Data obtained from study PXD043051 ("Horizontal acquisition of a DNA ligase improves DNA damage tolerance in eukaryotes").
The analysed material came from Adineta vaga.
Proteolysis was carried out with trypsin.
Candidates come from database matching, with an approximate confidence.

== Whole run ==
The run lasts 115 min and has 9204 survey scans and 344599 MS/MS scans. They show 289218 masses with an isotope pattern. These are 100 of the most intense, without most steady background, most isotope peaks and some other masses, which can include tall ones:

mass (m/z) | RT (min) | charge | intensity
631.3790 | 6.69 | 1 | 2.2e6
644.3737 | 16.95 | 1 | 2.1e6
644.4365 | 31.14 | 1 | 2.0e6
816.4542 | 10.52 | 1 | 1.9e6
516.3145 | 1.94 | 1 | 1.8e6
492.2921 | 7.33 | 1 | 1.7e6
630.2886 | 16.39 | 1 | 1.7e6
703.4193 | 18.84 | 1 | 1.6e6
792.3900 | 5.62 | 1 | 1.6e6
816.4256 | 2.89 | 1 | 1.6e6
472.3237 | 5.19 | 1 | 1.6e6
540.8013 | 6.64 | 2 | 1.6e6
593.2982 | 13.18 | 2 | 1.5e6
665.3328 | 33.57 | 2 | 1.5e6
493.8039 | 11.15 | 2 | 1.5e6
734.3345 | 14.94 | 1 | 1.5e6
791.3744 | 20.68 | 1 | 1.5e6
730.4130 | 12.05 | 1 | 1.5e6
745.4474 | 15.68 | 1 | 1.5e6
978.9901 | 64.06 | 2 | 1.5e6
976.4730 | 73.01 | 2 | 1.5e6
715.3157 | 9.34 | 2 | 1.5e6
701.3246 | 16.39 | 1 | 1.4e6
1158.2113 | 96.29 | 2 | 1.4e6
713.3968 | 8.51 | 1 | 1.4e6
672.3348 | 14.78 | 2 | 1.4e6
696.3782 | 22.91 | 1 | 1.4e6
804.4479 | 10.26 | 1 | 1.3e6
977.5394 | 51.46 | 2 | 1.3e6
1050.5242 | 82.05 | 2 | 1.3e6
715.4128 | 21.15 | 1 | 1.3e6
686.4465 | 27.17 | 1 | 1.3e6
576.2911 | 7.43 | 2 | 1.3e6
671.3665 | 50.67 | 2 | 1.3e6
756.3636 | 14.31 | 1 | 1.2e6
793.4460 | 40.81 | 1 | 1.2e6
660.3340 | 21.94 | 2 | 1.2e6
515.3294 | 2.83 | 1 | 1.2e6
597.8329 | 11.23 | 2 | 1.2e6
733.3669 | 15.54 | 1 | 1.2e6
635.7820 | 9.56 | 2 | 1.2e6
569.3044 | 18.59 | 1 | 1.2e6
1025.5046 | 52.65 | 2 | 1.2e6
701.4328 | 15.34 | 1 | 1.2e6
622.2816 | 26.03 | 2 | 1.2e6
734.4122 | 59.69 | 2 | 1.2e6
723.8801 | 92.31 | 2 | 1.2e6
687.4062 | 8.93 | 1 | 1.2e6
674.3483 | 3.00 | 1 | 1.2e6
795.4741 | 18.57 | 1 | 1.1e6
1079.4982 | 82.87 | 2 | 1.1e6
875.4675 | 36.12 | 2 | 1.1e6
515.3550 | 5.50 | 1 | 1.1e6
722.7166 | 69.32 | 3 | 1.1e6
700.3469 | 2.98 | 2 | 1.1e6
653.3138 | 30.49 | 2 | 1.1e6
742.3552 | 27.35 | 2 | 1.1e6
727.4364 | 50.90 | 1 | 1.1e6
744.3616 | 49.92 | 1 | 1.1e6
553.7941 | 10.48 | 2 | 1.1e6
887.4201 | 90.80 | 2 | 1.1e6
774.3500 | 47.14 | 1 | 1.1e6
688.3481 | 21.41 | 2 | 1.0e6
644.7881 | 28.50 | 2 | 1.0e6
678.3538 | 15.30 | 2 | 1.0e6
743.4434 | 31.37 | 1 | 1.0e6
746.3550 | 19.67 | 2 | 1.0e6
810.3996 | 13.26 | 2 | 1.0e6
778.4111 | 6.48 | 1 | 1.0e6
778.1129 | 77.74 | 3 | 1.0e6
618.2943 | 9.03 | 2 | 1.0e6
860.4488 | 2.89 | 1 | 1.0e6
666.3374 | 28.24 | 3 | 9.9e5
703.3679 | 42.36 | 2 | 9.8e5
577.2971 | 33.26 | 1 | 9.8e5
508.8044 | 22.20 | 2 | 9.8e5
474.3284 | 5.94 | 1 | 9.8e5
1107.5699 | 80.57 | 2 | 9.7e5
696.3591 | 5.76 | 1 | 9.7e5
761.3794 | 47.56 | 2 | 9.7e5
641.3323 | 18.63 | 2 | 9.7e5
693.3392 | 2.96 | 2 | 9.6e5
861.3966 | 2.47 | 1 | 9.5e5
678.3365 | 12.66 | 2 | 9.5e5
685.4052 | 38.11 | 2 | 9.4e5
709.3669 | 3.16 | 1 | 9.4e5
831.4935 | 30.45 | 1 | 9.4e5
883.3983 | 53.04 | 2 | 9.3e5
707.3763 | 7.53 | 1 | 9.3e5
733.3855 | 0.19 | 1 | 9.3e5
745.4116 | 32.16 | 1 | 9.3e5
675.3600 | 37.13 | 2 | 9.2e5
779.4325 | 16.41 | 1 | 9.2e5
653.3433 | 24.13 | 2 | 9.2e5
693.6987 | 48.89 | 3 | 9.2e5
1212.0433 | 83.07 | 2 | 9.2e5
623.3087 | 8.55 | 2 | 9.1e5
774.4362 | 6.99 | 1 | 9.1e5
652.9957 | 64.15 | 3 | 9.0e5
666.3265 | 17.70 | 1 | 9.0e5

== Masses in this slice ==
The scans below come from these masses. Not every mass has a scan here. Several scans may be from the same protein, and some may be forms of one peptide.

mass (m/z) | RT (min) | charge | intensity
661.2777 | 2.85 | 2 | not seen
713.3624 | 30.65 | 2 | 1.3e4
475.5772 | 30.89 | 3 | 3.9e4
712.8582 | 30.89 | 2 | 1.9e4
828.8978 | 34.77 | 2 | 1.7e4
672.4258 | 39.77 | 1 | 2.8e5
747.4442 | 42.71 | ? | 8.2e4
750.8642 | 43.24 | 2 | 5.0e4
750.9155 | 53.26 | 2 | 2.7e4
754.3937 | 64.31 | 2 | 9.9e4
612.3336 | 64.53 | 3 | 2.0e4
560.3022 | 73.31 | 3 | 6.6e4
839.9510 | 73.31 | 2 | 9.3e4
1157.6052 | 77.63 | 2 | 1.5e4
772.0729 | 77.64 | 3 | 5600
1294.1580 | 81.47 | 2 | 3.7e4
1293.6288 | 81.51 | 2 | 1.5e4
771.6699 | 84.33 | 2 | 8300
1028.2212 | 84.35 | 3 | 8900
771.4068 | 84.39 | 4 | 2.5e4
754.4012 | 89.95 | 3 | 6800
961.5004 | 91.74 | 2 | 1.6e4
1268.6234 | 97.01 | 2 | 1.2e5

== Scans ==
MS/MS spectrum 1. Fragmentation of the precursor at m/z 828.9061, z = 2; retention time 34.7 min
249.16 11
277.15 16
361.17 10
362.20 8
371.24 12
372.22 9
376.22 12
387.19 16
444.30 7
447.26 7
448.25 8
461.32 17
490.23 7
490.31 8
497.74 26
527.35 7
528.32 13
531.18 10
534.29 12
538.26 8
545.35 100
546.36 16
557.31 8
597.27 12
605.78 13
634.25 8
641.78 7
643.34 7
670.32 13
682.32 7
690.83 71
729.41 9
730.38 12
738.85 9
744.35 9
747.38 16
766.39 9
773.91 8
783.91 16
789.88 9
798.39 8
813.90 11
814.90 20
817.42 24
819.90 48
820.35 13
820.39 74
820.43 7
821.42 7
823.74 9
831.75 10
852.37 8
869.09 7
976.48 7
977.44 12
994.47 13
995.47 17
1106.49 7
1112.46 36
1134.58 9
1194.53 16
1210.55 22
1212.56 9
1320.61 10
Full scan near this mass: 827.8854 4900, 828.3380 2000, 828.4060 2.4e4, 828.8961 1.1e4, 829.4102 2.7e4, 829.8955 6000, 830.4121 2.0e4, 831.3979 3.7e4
What it could be:
  YIGLSEC(cam)SSDTIRR | 60%
  YIGLSEC(cam)SSDTLRR | 30%
  YLGLSEC(cam)SSDTLRR | 10%
These differ only by I and L, which have the same mass.
Fragment ions, taking the likeliest candidate: 249.16: a2; 277.15: b2; 371.24: int TIR; 444.30: y3; 447.26: b4; 497.74: y8^2+; 528.32: y4-17; 534.29: b5; 545.35: y4; 597.27: y10-17^2+; 605.78: y10^2+; 643.34: y5-17; 682.32: y12-17^2+; 690.83: y12^2+; 729.41: y6-18; 730.38: y6-17; 738.85: y13-17^2+; 747.38: y13^2+; 817.42: y7-17; 819.90: precursor-18^2+; 820.39: precursor-17^2+; 976.48: y8-18; 977.44: y8-17; 994.47: y8; 1106.49: y9-17; 1112.46: b10; 1210.55: y10

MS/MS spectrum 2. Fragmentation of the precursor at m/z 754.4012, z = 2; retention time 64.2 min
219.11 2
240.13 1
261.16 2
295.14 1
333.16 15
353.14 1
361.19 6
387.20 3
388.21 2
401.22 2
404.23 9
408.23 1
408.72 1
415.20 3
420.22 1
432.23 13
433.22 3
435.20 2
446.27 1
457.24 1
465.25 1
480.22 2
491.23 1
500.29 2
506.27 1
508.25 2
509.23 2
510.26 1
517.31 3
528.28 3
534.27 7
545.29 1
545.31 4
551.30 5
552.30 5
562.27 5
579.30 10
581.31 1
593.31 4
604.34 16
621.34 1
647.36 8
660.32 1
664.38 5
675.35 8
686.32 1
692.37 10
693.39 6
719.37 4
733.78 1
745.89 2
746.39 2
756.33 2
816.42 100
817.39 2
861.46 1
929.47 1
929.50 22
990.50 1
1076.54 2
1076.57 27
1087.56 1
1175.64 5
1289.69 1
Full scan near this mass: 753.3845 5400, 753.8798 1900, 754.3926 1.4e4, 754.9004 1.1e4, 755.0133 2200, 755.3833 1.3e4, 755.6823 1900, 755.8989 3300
What it could be:
  FANVFLPDGTATVR | 99%
Fragment ions: 219.11: b2; 261.16: int FL; 333.16: b3; 361.19: int NVF; 404.23: a4; 408.72: y8^2+; 415.20: b4-17; 432.23: b4; 446.27: y4; 465.25: y9^2+; 551.30: a5; 562.27: b5-17; 579.30: b5; 604.34: y6; 664.38: a6; 675.35: b6-17; 692.37: b6; 719.37: y7; 745.89: precursor-17^2+; 746.39: precursor-17^2+ 13C; 816.42: y8; 929.50: y9; 1076.57: y10; 1175.64: y11; 1289.69: y12

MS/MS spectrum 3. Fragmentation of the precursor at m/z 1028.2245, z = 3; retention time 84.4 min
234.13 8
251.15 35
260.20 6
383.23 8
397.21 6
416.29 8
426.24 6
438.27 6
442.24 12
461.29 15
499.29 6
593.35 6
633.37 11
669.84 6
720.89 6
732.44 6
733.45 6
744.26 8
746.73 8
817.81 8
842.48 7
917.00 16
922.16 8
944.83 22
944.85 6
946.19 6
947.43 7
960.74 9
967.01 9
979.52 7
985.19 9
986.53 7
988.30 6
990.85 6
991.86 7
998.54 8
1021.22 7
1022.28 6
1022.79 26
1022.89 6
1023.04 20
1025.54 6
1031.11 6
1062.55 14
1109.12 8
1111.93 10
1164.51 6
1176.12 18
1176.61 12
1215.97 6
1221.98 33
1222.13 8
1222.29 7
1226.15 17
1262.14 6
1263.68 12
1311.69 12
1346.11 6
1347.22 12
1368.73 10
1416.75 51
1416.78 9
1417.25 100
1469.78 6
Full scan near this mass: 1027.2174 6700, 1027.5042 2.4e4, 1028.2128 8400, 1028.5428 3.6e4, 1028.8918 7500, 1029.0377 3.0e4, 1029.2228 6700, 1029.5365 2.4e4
What it could be:
  IHPISAVQIEYSPFSLDIEREEIGVLK | 90%
Fragment ions: 251.15: b2; 260.20: y2; 416.29: y4; 461.29: b4; 593.35: y10^2+; 669.84: b12^2+; 944.83: y25^3+; 1062.55: y18^2+; 1311.69: y23^2+; 1416.75: y25^2+; 1417.25: y25^2+ 13C

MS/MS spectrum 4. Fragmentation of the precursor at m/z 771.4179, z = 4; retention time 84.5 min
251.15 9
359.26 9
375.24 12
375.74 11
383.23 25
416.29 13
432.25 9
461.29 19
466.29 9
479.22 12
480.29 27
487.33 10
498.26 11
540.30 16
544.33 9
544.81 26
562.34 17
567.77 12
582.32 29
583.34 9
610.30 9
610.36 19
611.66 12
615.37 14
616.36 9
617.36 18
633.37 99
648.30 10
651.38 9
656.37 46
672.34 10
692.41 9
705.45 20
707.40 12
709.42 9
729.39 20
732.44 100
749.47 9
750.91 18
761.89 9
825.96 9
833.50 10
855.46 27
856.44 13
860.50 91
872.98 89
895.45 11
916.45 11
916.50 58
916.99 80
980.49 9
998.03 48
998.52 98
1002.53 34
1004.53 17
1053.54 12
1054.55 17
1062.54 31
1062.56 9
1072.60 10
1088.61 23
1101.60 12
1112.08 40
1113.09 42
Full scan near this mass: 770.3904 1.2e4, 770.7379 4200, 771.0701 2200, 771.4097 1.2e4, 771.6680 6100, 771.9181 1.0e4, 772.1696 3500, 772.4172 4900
The same neutral mass as scan 3, in a different charge state and at about the same time. The peaks in common include that scan's b2, b4, y4 and y18^2+.
What it could be:
  IHPISAVQIEYSPFSLDIEREEIGVLK | 90%
Fragment ions: 251.15: b2; 359.26: y3; 416.29: y4; 461.29: b4; 480.29: b9^2+; 544.81: b10^2+; 582.32: y15^3+; 707.40: y12^2+; 750.91: y13^2+; 872.98: y15^2+; 916.50: y16^2+; 998.03: y17^2+; 1053.54: y18-18^2+; 1062.54: y18^2+; 1072.60: y9; 1088.61: b10
Likely co-fragmented peptide: ETPLVFYTFSPIK (2+), giving 540.30: b5; 855.46: y7; 1002.53: y8; 1101.60: y9

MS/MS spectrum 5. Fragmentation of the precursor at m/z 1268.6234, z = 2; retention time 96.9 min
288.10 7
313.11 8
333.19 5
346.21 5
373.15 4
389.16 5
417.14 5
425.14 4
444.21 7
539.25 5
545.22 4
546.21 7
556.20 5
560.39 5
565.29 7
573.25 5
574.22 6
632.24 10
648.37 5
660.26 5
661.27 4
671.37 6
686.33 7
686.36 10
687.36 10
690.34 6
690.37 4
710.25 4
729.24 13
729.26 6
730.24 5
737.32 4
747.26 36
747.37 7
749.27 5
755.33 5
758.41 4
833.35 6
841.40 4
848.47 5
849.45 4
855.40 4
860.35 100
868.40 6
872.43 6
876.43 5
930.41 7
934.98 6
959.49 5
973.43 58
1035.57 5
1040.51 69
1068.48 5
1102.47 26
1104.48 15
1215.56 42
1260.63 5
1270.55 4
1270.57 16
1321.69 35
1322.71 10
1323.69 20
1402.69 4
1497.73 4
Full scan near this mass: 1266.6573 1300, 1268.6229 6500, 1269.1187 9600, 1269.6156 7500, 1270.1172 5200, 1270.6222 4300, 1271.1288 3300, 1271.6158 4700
What it could be:
  (ac)-MTDQQDIVELPAIPADAPEWVR | 85%
Fragment ions: 686.36: y5; 855.40: y7-17; 872.43: y7; 973.43: b8; 1040.51: y9; 1102.47: b9; 1215.56: b10; 1321.69: y12

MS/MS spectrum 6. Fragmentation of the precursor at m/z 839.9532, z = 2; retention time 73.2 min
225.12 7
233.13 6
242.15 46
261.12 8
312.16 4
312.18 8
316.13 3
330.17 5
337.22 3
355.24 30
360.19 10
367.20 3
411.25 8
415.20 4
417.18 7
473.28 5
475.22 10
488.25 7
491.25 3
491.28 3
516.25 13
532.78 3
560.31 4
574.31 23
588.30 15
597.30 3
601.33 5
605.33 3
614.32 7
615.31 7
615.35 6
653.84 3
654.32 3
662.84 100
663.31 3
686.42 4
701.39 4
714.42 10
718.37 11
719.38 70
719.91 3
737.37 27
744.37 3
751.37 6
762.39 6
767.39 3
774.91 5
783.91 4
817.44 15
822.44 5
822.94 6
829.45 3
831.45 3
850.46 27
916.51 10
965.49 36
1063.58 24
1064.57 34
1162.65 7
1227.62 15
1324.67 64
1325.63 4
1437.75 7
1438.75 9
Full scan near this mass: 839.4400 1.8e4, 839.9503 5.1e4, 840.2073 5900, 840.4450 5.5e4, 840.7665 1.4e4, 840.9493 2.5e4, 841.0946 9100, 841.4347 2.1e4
What it could be:
  LQLPYVDLYYVHR | 99%
Fragment ions: 225.12: b2-17; 233.13: int PY-28; 242.15: b2; 261.12: int PY; 312.18: y2; 337.22: b3-18; 355.24: b3; 360.19: int PYV; 411.25: y3; 473.28: int LPYV; 475.22: int PYVD; 491.25: int YVDL; 532.78: y8^2+; 574.31: y4; 588.30: int PYVDL; 614.32: y9^2+; 615.35: b5; 654.32: y10-17^2+; 662.84: y10^2+; 686.42: a6; 714.42: b6; 719.38: y11^2+; 737.37: y5; 751.37: int PYVDLY; 829.45: b7; 850.46: y6; 965.49: y7; 1227.62: y9; 1324.67: y10; 1437.75: y11; 1438.75: y11 13C

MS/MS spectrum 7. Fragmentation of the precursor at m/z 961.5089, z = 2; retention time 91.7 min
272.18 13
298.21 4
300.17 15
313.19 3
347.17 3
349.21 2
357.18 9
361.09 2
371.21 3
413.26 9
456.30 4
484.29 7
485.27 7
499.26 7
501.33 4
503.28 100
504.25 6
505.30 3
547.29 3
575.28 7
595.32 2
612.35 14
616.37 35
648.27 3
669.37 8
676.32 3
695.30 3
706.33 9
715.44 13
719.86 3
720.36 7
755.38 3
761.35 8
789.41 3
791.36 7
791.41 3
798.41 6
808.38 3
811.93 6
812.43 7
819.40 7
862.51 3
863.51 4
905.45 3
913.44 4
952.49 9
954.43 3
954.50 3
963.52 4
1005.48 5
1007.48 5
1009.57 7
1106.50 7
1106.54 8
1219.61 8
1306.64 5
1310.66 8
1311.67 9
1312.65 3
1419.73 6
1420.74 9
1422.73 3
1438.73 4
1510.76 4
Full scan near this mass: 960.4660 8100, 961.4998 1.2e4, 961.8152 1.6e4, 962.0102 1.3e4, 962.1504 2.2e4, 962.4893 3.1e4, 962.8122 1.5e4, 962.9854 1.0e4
What it could be:
  WILAQGEDFFVIPGTTK | 99%
Fragment ions: 272.18: a2; 298.21: int ILA; 300.17: b2; 313.19: int LAQ; 349.21: y3; 357.18: int PGTT; 413.26: b3; 456.30: a4; 484.29: b4; 485.27: y5-18; 503.28: y5; 595.32: b5-17; 612.35: b5; 616.37: y6; 669.37: b6; 715.44: y7; 719.86: y13^2+; 755.38: y14^2+; 798.41: b7; 811.93: y15^2+; 812.43: y15^2+ 13C; 862.51: y8; 913.44: b8; 952.49: precursor-18^2+; 1009.57: y9; 1306.64: b11; 1310.66: y12; 1311.67: y12 13C; 1419.73: b12; 1420.74: b12 13C; 1438.73: y13

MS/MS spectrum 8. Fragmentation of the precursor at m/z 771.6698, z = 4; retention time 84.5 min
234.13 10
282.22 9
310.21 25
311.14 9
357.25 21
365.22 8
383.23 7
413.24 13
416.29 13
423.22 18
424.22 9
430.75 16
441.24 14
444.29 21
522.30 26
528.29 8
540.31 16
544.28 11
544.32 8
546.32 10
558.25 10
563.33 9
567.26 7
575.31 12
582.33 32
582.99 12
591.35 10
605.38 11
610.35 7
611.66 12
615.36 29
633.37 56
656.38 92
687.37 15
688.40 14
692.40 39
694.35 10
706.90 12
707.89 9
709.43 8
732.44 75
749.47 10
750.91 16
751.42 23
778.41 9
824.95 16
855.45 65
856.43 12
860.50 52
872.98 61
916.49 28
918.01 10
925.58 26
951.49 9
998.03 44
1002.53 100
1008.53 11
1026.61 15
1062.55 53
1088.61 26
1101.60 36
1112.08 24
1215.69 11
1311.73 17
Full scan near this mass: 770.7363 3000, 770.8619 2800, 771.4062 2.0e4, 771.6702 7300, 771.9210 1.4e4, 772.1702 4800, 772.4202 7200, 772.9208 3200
What it could be:
  IHPISAVQIEYSPFSLDIEREEIGVLK picked at isotope +1 | 60%
Fragment ions: 416.29: y4; 528.29: y9-17^2+; 582.33: y15^3+; 750.91: y13^2+; 751.42: y13^2+ 13C; 872.98: y15^2+; 916.49: y16^2+; 998.03: y17^2+; 1062.55: y18^2+; 1088.61: b10

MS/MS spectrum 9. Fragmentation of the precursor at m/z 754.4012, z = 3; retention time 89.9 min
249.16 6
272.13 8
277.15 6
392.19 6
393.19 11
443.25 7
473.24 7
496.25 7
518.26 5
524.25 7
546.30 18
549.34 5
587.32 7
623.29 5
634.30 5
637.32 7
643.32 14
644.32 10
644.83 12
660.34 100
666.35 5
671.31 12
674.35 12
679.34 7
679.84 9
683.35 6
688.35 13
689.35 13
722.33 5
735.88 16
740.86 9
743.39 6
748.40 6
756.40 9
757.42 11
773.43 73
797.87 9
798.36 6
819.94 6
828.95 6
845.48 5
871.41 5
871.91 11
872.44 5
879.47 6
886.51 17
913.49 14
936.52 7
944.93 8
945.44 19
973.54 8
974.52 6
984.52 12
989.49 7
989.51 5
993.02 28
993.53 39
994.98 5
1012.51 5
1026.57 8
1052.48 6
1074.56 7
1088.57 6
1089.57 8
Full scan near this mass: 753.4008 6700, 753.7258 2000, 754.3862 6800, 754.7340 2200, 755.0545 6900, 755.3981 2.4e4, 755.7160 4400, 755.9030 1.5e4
What it could be:
  LYDITGHILFDSLLNSNGIR | 50%
  LYDITGHLLFDSLLNSNGIR | 50%
These differ only by I and L, which have the same mass.
Fragment ions, taking the likeliest candidate: 249.16: a2; 277.15: b2; 392.19: b3; 546.30: y5; 587.32: b10^2+; 643.32: y6-17; 644.83: b11^2+; 660.34: y6; 666.35: y12-17^2+; 679.34: b12-18^2+; 679.84: b12-18^2+ 13C; 688.35: b12^2+; 735.88: b13-18^2+; 748.40: precursor-18^3+; 756.40: y7-17; 773.43: y7; 819.94: y15-17^2+; 886.51: y8; 913.49: b8; 973.54: y9; 984.52: y18-17^2+; 993.02: y18^2+; 993.53: y18^2+ 13C; 1026.57: b9; 1074.56: y19^2+; 1088.57: y10

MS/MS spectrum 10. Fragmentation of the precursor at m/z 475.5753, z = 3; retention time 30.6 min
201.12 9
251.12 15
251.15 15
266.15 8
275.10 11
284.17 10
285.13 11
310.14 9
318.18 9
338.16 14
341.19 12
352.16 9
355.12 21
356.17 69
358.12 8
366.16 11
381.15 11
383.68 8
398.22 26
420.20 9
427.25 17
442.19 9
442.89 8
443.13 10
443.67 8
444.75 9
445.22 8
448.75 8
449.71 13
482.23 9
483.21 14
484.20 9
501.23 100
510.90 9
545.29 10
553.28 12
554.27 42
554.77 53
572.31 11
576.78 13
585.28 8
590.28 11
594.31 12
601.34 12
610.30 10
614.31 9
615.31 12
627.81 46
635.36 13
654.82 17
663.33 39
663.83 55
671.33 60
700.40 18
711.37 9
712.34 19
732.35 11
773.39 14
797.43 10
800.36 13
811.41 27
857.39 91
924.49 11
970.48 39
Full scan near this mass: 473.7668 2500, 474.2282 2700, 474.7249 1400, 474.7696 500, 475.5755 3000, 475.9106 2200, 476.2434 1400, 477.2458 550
What it could be:
  VAFHLGEGIC(cam)GHK | 99%
Fragment ions: 251.12: y4^2+; 251.15: int HL; 284.17: y2; 285.13: int FH; 318.18: b3; 341.19: y3; 356.17: int AFH; 398.22: int FHL; 420.20: y8-18^2+; 483.21: y4-18; 484.20: y4-17; 501.23: y4; 554.27: y10^2+; 554.77: y10^2+ 13C; 614.31: y5; 627.81: y11^2+; 654.82: y12-17^2+; 663.33: y12^2+; 663.83: y12^2+ 13C; 671.33: y6; 800.36: y7; 811.41: b8; 857.39: y8; 924.49: b9; 970.48: y9

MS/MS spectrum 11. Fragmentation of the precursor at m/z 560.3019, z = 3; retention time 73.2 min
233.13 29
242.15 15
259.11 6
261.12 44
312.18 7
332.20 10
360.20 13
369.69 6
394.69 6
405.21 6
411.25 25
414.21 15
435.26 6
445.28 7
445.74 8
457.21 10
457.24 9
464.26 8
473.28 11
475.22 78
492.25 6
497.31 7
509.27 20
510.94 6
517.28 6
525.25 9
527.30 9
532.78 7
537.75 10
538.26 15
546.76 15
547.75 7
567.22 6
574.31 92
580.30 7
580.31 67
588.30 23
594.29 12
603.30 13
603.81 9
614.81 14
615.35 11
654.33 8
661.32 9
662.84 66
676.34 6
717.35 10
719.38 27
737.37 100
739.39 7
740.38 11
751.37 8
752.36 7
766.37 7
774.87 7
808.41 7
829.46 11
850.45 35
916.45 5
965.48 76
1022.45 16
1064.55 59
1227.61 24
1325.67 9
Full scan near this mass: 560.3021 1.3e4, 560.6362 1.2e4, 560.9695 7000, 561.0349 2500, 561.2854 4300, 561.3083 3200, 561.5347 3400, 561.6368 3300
Same neutral mass as scan 6, in a different charge state and at about the same time. The peaks in common include scan 6's y4, y5, y6, y7, y8^2+, y9, y10^2+ and y11^2+.
What it could be:
  LQLPYVDLYYVHR | 99%
Fragment ions: 233.13: int PY-28; 242.15: b2; 261.12: int PY; 312.18: y2; 411.25: y3; 435.26: b4-17; 473.28: int LPYV; 475.22: int PYVD; 532.78: y8^2+; 574.31: y4; 588.30: int PYVDL; 615.35: b5; 654.33: y10-17^2+; 662.84: y10^2+; 719.38: y11^2+; 737.37: y5; 751.37: int PYVDLY; 829.46: b7; 850.45: y6; 965.48: y7; 1064.55: y8; 1227.61: y9

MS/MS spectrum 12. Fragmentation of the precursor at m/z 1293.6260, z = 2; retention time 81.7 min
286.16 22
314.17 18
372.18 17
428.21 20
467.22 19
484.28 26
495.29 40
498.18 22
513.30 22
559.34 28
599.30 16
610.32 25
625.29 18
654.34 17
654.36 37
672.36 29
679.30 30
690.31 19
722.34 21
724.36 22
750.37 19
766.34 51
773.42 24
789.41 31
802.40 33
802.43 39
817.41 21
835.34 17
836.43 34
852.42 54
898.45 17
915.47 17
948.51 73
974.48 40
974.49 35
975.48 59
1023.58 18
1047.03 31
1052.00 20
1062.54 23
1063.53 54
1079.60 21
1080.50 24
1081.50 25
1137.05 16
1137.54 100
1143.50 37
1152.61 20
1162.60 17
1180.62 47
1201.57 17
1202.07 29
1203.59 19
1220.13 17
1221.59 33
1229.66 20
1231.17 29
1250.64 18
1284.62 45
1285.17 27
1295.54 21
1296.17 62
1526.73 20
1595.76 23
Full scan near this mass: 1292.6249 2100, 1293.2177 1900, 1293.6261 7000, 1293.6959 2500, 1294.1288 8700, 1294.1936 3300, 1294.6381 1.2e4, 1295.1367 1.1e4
What it could be:
  AIELGSTYIDSADIYGDNEELIGK | 99%
Fragment ions: 314.17: b3; 372.18: int EEL; 484.28: b5; 559.34: y5; 654.34: b7-18; 672.36: b7; 802.43: y7; 817.41: b8-18; 948.51: b9; 974.48: y9; 1052.00: y19^2+; 1063.53: b10; 1080.50: y20^2+; 1137.05: y21^2+; 1137.54: y10; 1201.57: y22^2+; 1202.07: y22^2+ 13C; 1203.59: b12-18; 1221.59: b12; 1250.64: y11; 1284.62: precursor-18^2+

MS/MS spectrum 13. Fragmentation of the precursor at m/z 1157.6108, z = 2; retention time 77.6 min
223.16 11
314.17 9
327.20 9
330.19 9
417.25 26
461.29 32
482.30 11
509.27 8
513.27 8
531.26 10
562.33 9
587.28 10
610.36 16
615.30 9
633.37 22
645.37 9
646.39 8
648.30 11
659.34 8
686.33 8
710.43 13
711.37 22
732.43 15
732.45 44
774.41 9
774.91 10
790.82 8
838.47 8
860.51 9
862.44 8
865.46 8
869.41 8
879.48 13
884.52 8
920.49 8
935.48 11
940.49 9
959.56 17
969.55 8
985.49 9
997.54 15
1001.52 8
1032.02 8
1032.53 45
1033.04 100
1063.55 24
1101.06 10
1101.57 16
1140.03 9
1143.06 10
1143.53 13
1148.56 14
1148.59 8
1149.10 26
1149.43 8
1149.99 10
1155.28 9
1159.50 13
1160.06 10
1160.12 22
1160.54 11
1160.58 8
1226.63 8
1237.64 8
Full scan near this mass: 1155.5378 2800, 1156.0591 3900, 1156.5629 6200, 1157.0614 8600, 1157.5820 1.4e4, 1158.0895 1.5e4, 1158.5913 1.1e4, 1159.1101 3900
What it could be:
  IHPISAVQIEYSPFSLDIER | 90%
Fragment ions: 223.16: a2; 330.19: b3-18; 417.25: y3; 461.29: b4; 862.44: y7-17; 940.49: b17-18^2+; 959.56: b9; 1032.53: y18^2+; 1033.04: y18^2+ 13C; 1063.55: y9; 1101.06: y19^2+; 1101.57: y19^2+ 13C; 1148.59: precursor-18^2+; 1149.10: precursor-17^2+; 1226.63: y10

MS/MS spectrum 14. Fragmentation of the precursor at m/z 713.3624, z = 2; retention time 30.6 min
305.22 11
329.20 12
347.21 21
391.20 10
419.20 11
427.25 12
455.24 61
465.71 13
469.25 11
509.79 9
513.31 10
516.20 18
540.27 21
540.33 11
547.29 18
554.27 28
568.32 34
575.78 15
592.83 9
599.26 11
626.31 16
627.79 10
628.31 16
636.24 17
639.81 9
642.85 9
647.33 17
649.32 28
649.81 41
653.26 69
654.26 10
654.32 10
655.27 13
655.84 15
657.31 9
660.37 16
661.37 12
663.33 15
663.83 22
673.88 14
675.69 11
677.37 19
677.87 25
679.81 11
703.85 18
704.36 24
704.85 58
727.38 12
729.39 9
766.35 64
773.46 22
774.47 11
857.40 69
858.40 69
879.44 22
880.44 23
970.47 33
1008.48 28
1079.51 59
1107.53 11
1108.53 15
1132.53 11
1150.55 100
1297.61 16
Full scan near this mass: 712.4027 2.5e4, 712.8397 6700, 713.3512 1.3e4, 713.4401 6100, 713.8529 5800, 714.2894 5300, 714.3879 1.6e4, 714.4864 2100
What it could be:
  VAFHLGEGIC(cam)GHK picked at isotope +1 | 99%
Fragment ions: 427.25: a4; 455.24: b4; 469.25: int AFHL; 540.33: a5; 554.27: y10^2+; 568.32: b5; 627.79: y11^2+; 639.81: b12^2+; 654.32: y12-18^2+; 663.33: y12^2+; 663.83: y12^2+ 13C; 703.85: precursor-18^2+; 704.36: precursor-17^2+; 857.40: y8; 858.40: y8 13C; 970.47: y9; 1107.53: y10; 1108.53: y10 13C

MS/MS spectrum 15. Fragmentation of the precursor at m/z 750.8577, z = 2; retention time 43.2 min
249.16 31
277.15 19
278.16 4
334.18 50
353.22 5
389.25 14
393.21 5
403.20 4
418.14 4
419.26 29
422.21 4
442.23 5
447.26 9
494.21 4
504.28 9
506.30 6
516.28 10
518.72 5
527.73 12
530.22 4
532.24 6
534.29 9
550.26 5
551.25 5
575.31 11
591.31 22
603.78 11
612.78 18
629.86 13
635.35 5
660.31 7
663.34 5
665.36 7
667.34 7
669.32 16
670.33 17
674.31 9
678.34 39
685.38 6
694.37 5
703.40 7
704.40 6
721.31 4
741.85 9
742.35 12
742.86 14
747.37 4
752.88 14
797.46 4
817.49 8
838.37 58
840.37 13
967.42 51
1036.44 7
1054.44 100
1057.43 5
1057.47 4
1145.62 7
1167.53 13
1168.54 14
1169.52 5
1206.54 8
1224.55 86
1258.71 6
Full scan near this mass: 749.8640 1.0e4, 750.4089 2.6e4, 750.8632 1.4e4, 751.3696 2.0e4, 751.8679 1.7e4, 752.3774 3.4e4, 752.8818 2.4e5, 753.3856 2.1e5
What it could be:
  YIGLSEC(cam)SSDTIR | 60%
  YIGLSEC(cam)SSDTLR | 30%
  YLGLSEC(cam)SSDTLR | 10%
These differ only by I and L, which have the same mass.
Fragment ions, taking the likeliest candidate: 249.16: a2; 277.15: b2; 334.18: b3; 389.25: y3; 419.26: a4; 447.26: b4; 504.28: y4; 506.30: a5; 516.28: b5-18; 518.72: y9-18^2+; 527.73: y9^2+; 534.29: b5; 591.31: y5; 603.78: y11-18^2+; 612.78: y11^2+; 660.31: y12-18^2+; 663.34: b6; 669.32: y12^2+; 678.34: y6; 741.85: precursor-18^2+; 742.35: precursor-17^2+; 838.37: y7; 967.42: y8; 1036.44: y9-18; 1054.44: y9; 1167.53: y10; 1168.54: y10 13C; 1206.54: y11-18; 1224.55: y11

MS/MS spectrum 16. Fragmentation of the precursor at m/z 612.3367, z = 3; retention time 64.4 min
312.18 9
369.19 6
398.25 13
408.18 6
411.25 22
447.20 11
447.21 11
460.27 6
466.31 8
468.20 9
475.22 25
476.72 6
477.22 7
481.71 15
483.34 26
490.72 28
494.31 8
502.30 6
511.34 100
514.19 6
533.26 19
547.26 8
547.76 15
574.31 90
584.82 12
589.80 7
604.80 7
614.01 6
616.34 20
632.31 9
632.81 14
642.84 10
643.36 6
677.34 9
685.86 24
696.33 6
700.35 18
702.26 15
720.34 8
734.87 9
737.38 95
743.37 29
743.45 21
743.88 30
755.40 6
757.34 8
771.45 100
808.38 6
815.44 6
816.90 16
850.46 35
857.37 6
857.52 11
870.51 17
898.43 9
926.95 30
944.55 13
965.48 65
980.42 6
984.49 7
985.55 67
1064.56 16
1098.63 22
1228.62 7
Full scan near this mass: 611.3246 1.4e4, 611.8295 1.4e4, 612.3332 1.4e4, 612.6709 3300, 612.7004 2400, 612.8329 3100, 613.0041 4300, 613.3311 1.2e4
Compared with scan 6, this peptide measures about 156.10 Da heavier. The peaks in common include scan 6's y2, y3, y4, y5, y6 and y7. Shifted by that mass: scan 6's b2 to 398.25 (b3 here), b3 to 511.34 (b4 here), b5 to 771.45 (b6 here), b6 to 870.51 (b7 here), b7 to 985.55 (b8 here).
What it could be:
  RLQLPYVDLYYVHR | 99%
Fragment ions: 312.18: y2; 369.19: y5^2+; 398.25: b3; 411.25: y3; 475.22: int PYVD; 483.34: a4; 494.31: b4-17; 511.34: b4; 574.31: y4; 720.34: y5-17; 737.38: y5; 743.45: a6; 771.45: b6; 850.46: y6; 870.51: b7; 965.48: y7; 985.55: b8; 1064.56: y8; 1098.63: b9

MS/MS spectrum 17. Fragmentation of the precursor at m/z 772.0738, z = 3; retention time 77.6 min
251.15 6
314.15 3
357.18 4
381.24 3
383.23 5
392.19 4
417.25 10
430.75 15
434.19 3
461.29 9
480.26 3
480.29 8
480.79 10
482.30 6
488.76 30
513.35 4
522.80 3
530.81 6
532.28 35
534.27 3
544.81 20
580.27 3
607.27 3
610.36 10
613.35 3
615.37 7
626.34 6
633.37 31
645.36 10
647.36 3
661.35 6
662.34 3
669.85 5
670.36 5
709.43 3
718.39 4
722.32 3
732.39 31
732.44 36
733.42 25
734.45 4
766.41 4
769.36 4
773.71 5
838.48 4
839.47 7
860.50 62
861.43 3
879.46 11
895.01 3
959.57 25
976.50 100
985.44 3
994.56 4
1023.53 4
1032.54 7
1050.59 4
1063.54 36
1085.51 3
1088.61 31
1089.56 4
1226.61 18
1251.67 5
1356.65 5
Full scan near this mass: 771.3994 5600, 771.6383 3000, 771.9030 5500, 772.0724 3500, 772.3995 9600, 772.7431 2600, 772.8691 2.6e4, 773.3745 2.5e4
Same neutral mass as scan 13, at another charge and at about the same time. The peaks in common include scan 13's b4, b9, y3, y9, y10 and y18^2+.
What it could be:
  IHPISAVQIEYSPFSLDIER | 99%
Fragment ions: 251.15: b2; 417.25: y3; 461.29: b4; 480.29: b9^2+; 480.79: b9^2+ 13C; 488.76: y8^2+; 532.28: y4; 544.81: b10^2+; 626.34: b11^2+; 645.36: y5; 661.35: b12-17^2+; 669.85: b12^2+; 670.36: b12^2+ 13C; 718.39: b13^2+; 732.39: y6; 766.41: precursor-17^3+; 861.43: y7-18; 879.46: y7; 959.57: b9; 976.50: y8; 1023.53: y18-18^2+; 1032.54: y18^2+; 1063.54: y9; 1088.61: b10; 1226.61: y10; 1251.67: b11

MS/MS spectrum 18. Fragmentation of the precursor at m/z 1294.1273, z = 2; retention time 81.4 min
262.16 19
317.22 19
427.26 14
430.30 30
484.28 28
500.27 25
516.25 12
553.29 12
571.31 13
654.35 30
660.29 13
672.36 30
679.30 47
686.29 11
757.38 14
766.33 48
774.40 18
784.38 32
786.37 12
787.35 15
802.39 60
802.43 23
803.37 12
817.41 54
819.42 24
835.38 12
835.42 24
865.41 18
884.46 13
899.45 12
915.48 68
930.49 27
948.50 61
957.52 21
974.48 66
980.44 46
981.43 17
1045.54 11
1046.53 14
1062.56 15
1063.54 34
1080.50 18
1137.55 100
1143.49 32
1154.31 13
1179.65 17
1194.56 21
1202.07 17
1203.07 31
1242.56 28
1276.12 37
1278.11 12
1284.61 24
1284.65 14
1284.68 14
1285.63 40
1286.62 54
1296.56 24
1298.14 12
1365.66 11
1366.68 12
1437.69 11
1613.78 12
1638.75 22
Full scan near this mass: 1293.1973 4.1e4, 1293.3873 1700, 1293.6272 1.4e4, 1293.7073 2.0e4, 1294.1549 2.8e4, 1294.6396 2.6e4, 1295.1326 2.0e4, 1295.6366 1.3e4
What it could be:
  AIELGSTYIDSADIYGDNEELIGK picked at isotope +1 | 90%
Fragment ions: 317.22: y3; 427.26: b4; 430.30: y4; 484.28: b5; 553.29: b6-18; 571.31: b6; 654.35: b7-18; 672.36: b7; 802.43: y7; 817.41: b8-18; 835.42: b8; 899.45: y8-18; 930.49: b9-18; 948.50: b9; 974.48: y9; 1045.54: b10-18; 1063.54: b10; 1080.50: y20^2+; 1137.55: y10; 1284.61: precursor-18^2+; 1365.66: y12; 1638.75: y15

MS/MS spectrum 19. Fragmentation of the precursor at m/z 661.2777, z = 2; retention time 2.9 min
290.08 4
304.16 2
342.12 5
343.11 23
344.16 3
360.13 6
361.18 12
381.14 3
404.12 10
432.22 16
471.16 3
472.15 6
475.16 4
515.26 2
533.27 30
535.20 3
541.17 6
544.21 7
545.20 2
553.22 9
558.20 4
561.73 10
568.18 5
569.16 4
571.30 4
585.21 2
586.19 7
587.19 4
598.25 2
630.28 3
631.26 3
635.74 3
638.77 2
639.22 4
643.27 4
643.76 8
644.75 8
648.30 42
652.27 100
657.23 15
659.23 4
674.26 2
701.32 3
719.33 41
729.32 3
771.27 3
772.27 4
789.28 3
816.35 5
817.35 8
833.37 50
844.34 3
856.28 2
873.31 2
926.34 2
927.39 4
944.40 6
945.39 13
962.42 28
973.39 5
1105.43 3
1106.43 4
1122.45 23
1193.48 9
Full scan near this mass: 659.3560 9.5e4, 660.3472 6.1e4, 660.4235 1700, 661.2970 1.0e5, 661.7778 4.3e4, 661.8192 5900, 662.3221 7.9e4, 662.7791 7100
What it could be:
  QAC(cam)Q(deam)NADTAGER | 99%
Fragment ions: 290.08: int C(cam)Q(deam); 304.16: y2; 342.12: b3-18; 343.11: b3-17; 344.16: y3-17; 360.13: b3; 361.18: y3; 404.12: int C(cam)Q(deam)N; 432.22: y4; 471.16: b4-18; 472.15: b4-17; 475.16: int AC(cam)Q(deam)N; 515.26: y5-18; 533.27: y5; 553.22: y10-17^2+; 561.73: y10^2+; 585.21: b5-18; 586.19: b5-17; 630.28: y6-18; 631.26: y6-17; 648.30: y6; 652.27: precursor-18^2+; 657.23: b6-17; 674.26: b6; 701.32: y7-18; 719.33: y7; 771.27: b7-18; 789.28: b7; 816.35: y8-17; 833.37: y8; 873.31: b8-17; 944.40: y9-18; 945.39: y9-17; 962.42: y9; 1105.43: y10-17; 1122.45: y10; 1193.48: y11

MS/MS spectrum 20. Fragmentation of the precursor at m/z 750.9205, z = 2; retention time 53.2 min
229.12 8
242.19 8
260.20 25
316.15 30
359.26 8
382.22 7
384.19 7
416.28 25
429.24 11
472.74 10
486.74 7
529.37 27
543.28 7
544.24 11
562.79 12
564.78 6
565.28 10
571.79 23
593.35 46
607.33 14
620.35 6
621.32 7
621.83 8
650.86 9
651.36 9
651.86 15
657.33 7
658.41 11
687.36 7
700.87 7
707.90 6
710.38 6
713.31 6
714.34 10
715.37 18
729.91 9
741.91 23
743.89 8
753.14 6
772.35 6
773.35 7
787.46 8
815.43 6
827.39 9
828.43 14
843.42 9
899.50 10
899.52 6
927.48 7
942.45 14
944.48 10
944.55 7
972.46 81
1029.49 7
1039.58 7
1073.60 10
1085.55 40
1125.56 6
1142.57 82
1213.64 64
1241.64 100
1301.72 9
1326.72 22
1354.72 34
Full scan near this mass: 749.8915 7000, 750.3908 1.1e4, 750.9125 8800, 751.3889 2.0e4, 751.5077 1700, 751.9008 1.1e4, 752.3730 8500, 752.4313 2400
Against scan 3, the neutral mass is about 1581.83 Da lighter. The peaks in common include scan 3's y2, y4 and y10^2+.
What it could be:
  SLDIEREEIGVLK | 99%
Fragment ions: 229.12: int LD; 260.20: y2; 316.15: b3; 359.26: y3; 416.28: y4; 429.24: b4; 486.74: b8^2+; 529.37: y5; 543.28: b9^2+; 544.24: int EREE; 562.79: b10-18^2+; 571.79: b10^2+; 593.35: y10^2+; 621.32: b11^2+; 650.86: y11^2+; 651.36: y11^2+ 13C; 658.41: y6; 741.91: precursor-18^2+; 787.46: y7; 815.43: a7; 843.42: b7; 972.46: b8; 1085.55: b9; 1125.56: b10-17; 1142.57: b10; 1213.64: a11; 1241.64: b11; 1326.72: a12; 1354.72: b12

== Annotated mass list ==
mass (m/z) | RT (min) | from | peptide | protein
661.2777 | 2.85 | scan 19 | QAC(cam)Q(deam)NADTAGER | NADP-dependent oxidoreductase domain-containing protein (A0A813YXG2)
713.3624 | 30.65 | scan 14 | VAFHLGEGIC(cam)GHK picked at isotope +1 | Thioesterase domain-containing protein (A0A814BVC7)
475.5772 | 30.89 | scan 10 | VAFHLGEGIC(cam)GHK | Thioesterase domain-containing protein (A0A814BVC7)
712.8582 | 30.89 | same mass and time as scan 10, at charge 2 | VAFHLGEGIC(cam)GHK | Thioesterase domain-containing protein (A0A814BVC7)
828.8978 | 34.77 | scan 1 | YIGLSEC(cam)SSDTIRR (I or L uncertain) | NADP-dependent oxidoreductase domain-containing protein (A0A813YXG2)
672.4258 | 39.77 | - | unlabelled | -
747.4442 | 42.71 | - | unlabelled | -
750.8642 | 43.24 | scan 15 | YIGLSEC(cam)SSDTIR (I or L uncertain) | NADP-dependent oxidoreductase domain-containing protein (A0A813YXG2)
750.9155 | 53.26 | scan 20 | SLDIEREEIGVLK | NADP-dependent oxidoreductase domain-containing protein (A0A813YXG2)
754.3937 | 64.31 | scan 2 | FANVFLPDGTATVR | a variant or close relative of NADP-dependent oxidoreductase domain-containing protein (A0A813YXG2)
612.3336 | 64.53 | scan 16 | RLQLPYVDLYYVHR | NADP-dependent oxidoreductase domain-containing protein (A0A813YXG2)
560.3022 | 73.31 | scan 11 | LQLPYVDLYYVHR | NADP-dependent oxidoreductase domain-containing protein (A0A813YXG2)
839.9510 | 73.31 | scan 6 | LQLPYVDLYYVHR | NADP-dependent oxidoreductase domain-containing protein (A0A813YXG2)
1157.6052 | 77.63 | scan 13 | IHPISAVQIEYSPFSLDIER | NADP-dependent oxidoreductase domain-containing protein (A0A813YXG2)
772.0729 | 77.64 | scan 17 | IHPISAVQIEYSPFSLDIER | NADP-dependent oxidoreductase domain-containing protein (A0A813YXG2)
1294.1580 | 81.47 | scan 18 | AIELGSTYIDSADIYGDNEELIGK picked at isotope +1 | a variant or close relative of NADP-dependent oxidoreductase domain-containing protein (A0A813YXG2)
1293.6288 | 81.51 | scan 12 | AIELGSTYIDSADIYGDNEELIGK | a variant or close relative of NADP-dependent oxidoreductase domain-containing protein (A0A813YXG2)
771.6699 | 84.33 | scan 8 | IHPISAVQIEYSPFSLDIEREEIGVLK picked at isotope +1 (uncertain) | NADP-dependent oxidoreductase domain-containing protein (A0A813YXG2), if the peptide is right
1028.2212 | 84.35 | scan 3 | IHPISAVQIEYSPFSLDIEREEIGVLK | NADP-dependent oxidoreductase domain-containing protein (A0A813YXG2)
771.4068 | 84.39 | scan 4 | IHPISAVQIEYSPFSLDIEREEIGVLK | NADP-dependent oxidoreductase domain-containing protein (A0A813YXG2)
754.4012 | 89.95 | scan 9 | LYDITGHILFDSLLNSNGIR (I or L uncertain) | Thioesterase domain-containing protein (A0A814BVC7)
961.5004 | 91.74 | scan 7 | WILAQGEDFFVIPGTTK | a variant or close relative of NADP-dependent oxidoreductase domain-containing protein (A0A813YXG2)
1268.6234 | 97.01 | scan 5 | (ac)-MTDQQDIVELPAIPADAPEWVR | a variant or close relative of Thioesterase domain-containing protein (A0A814BVC7)

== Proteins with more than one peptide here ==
- Scans 1, 2, 3, 4, 6, 7, 11, 12, 13, 15, 16, 17, 18, 19 and 20: 11 peptides of NADP-dependent oxidoreductase domain-containing protein (JYZ213_LOCUS10022, A0A813YXG2, Adineta steineri) or of its close relatives. Scan 8 may belong here too.
- Scans 5, 9, 10 and 14: 3 peptides of Thioesterase domain-containing protein (EDS130_LOCUS9888, A0A814BVC7, Adineta ricciae) or of its close relatives.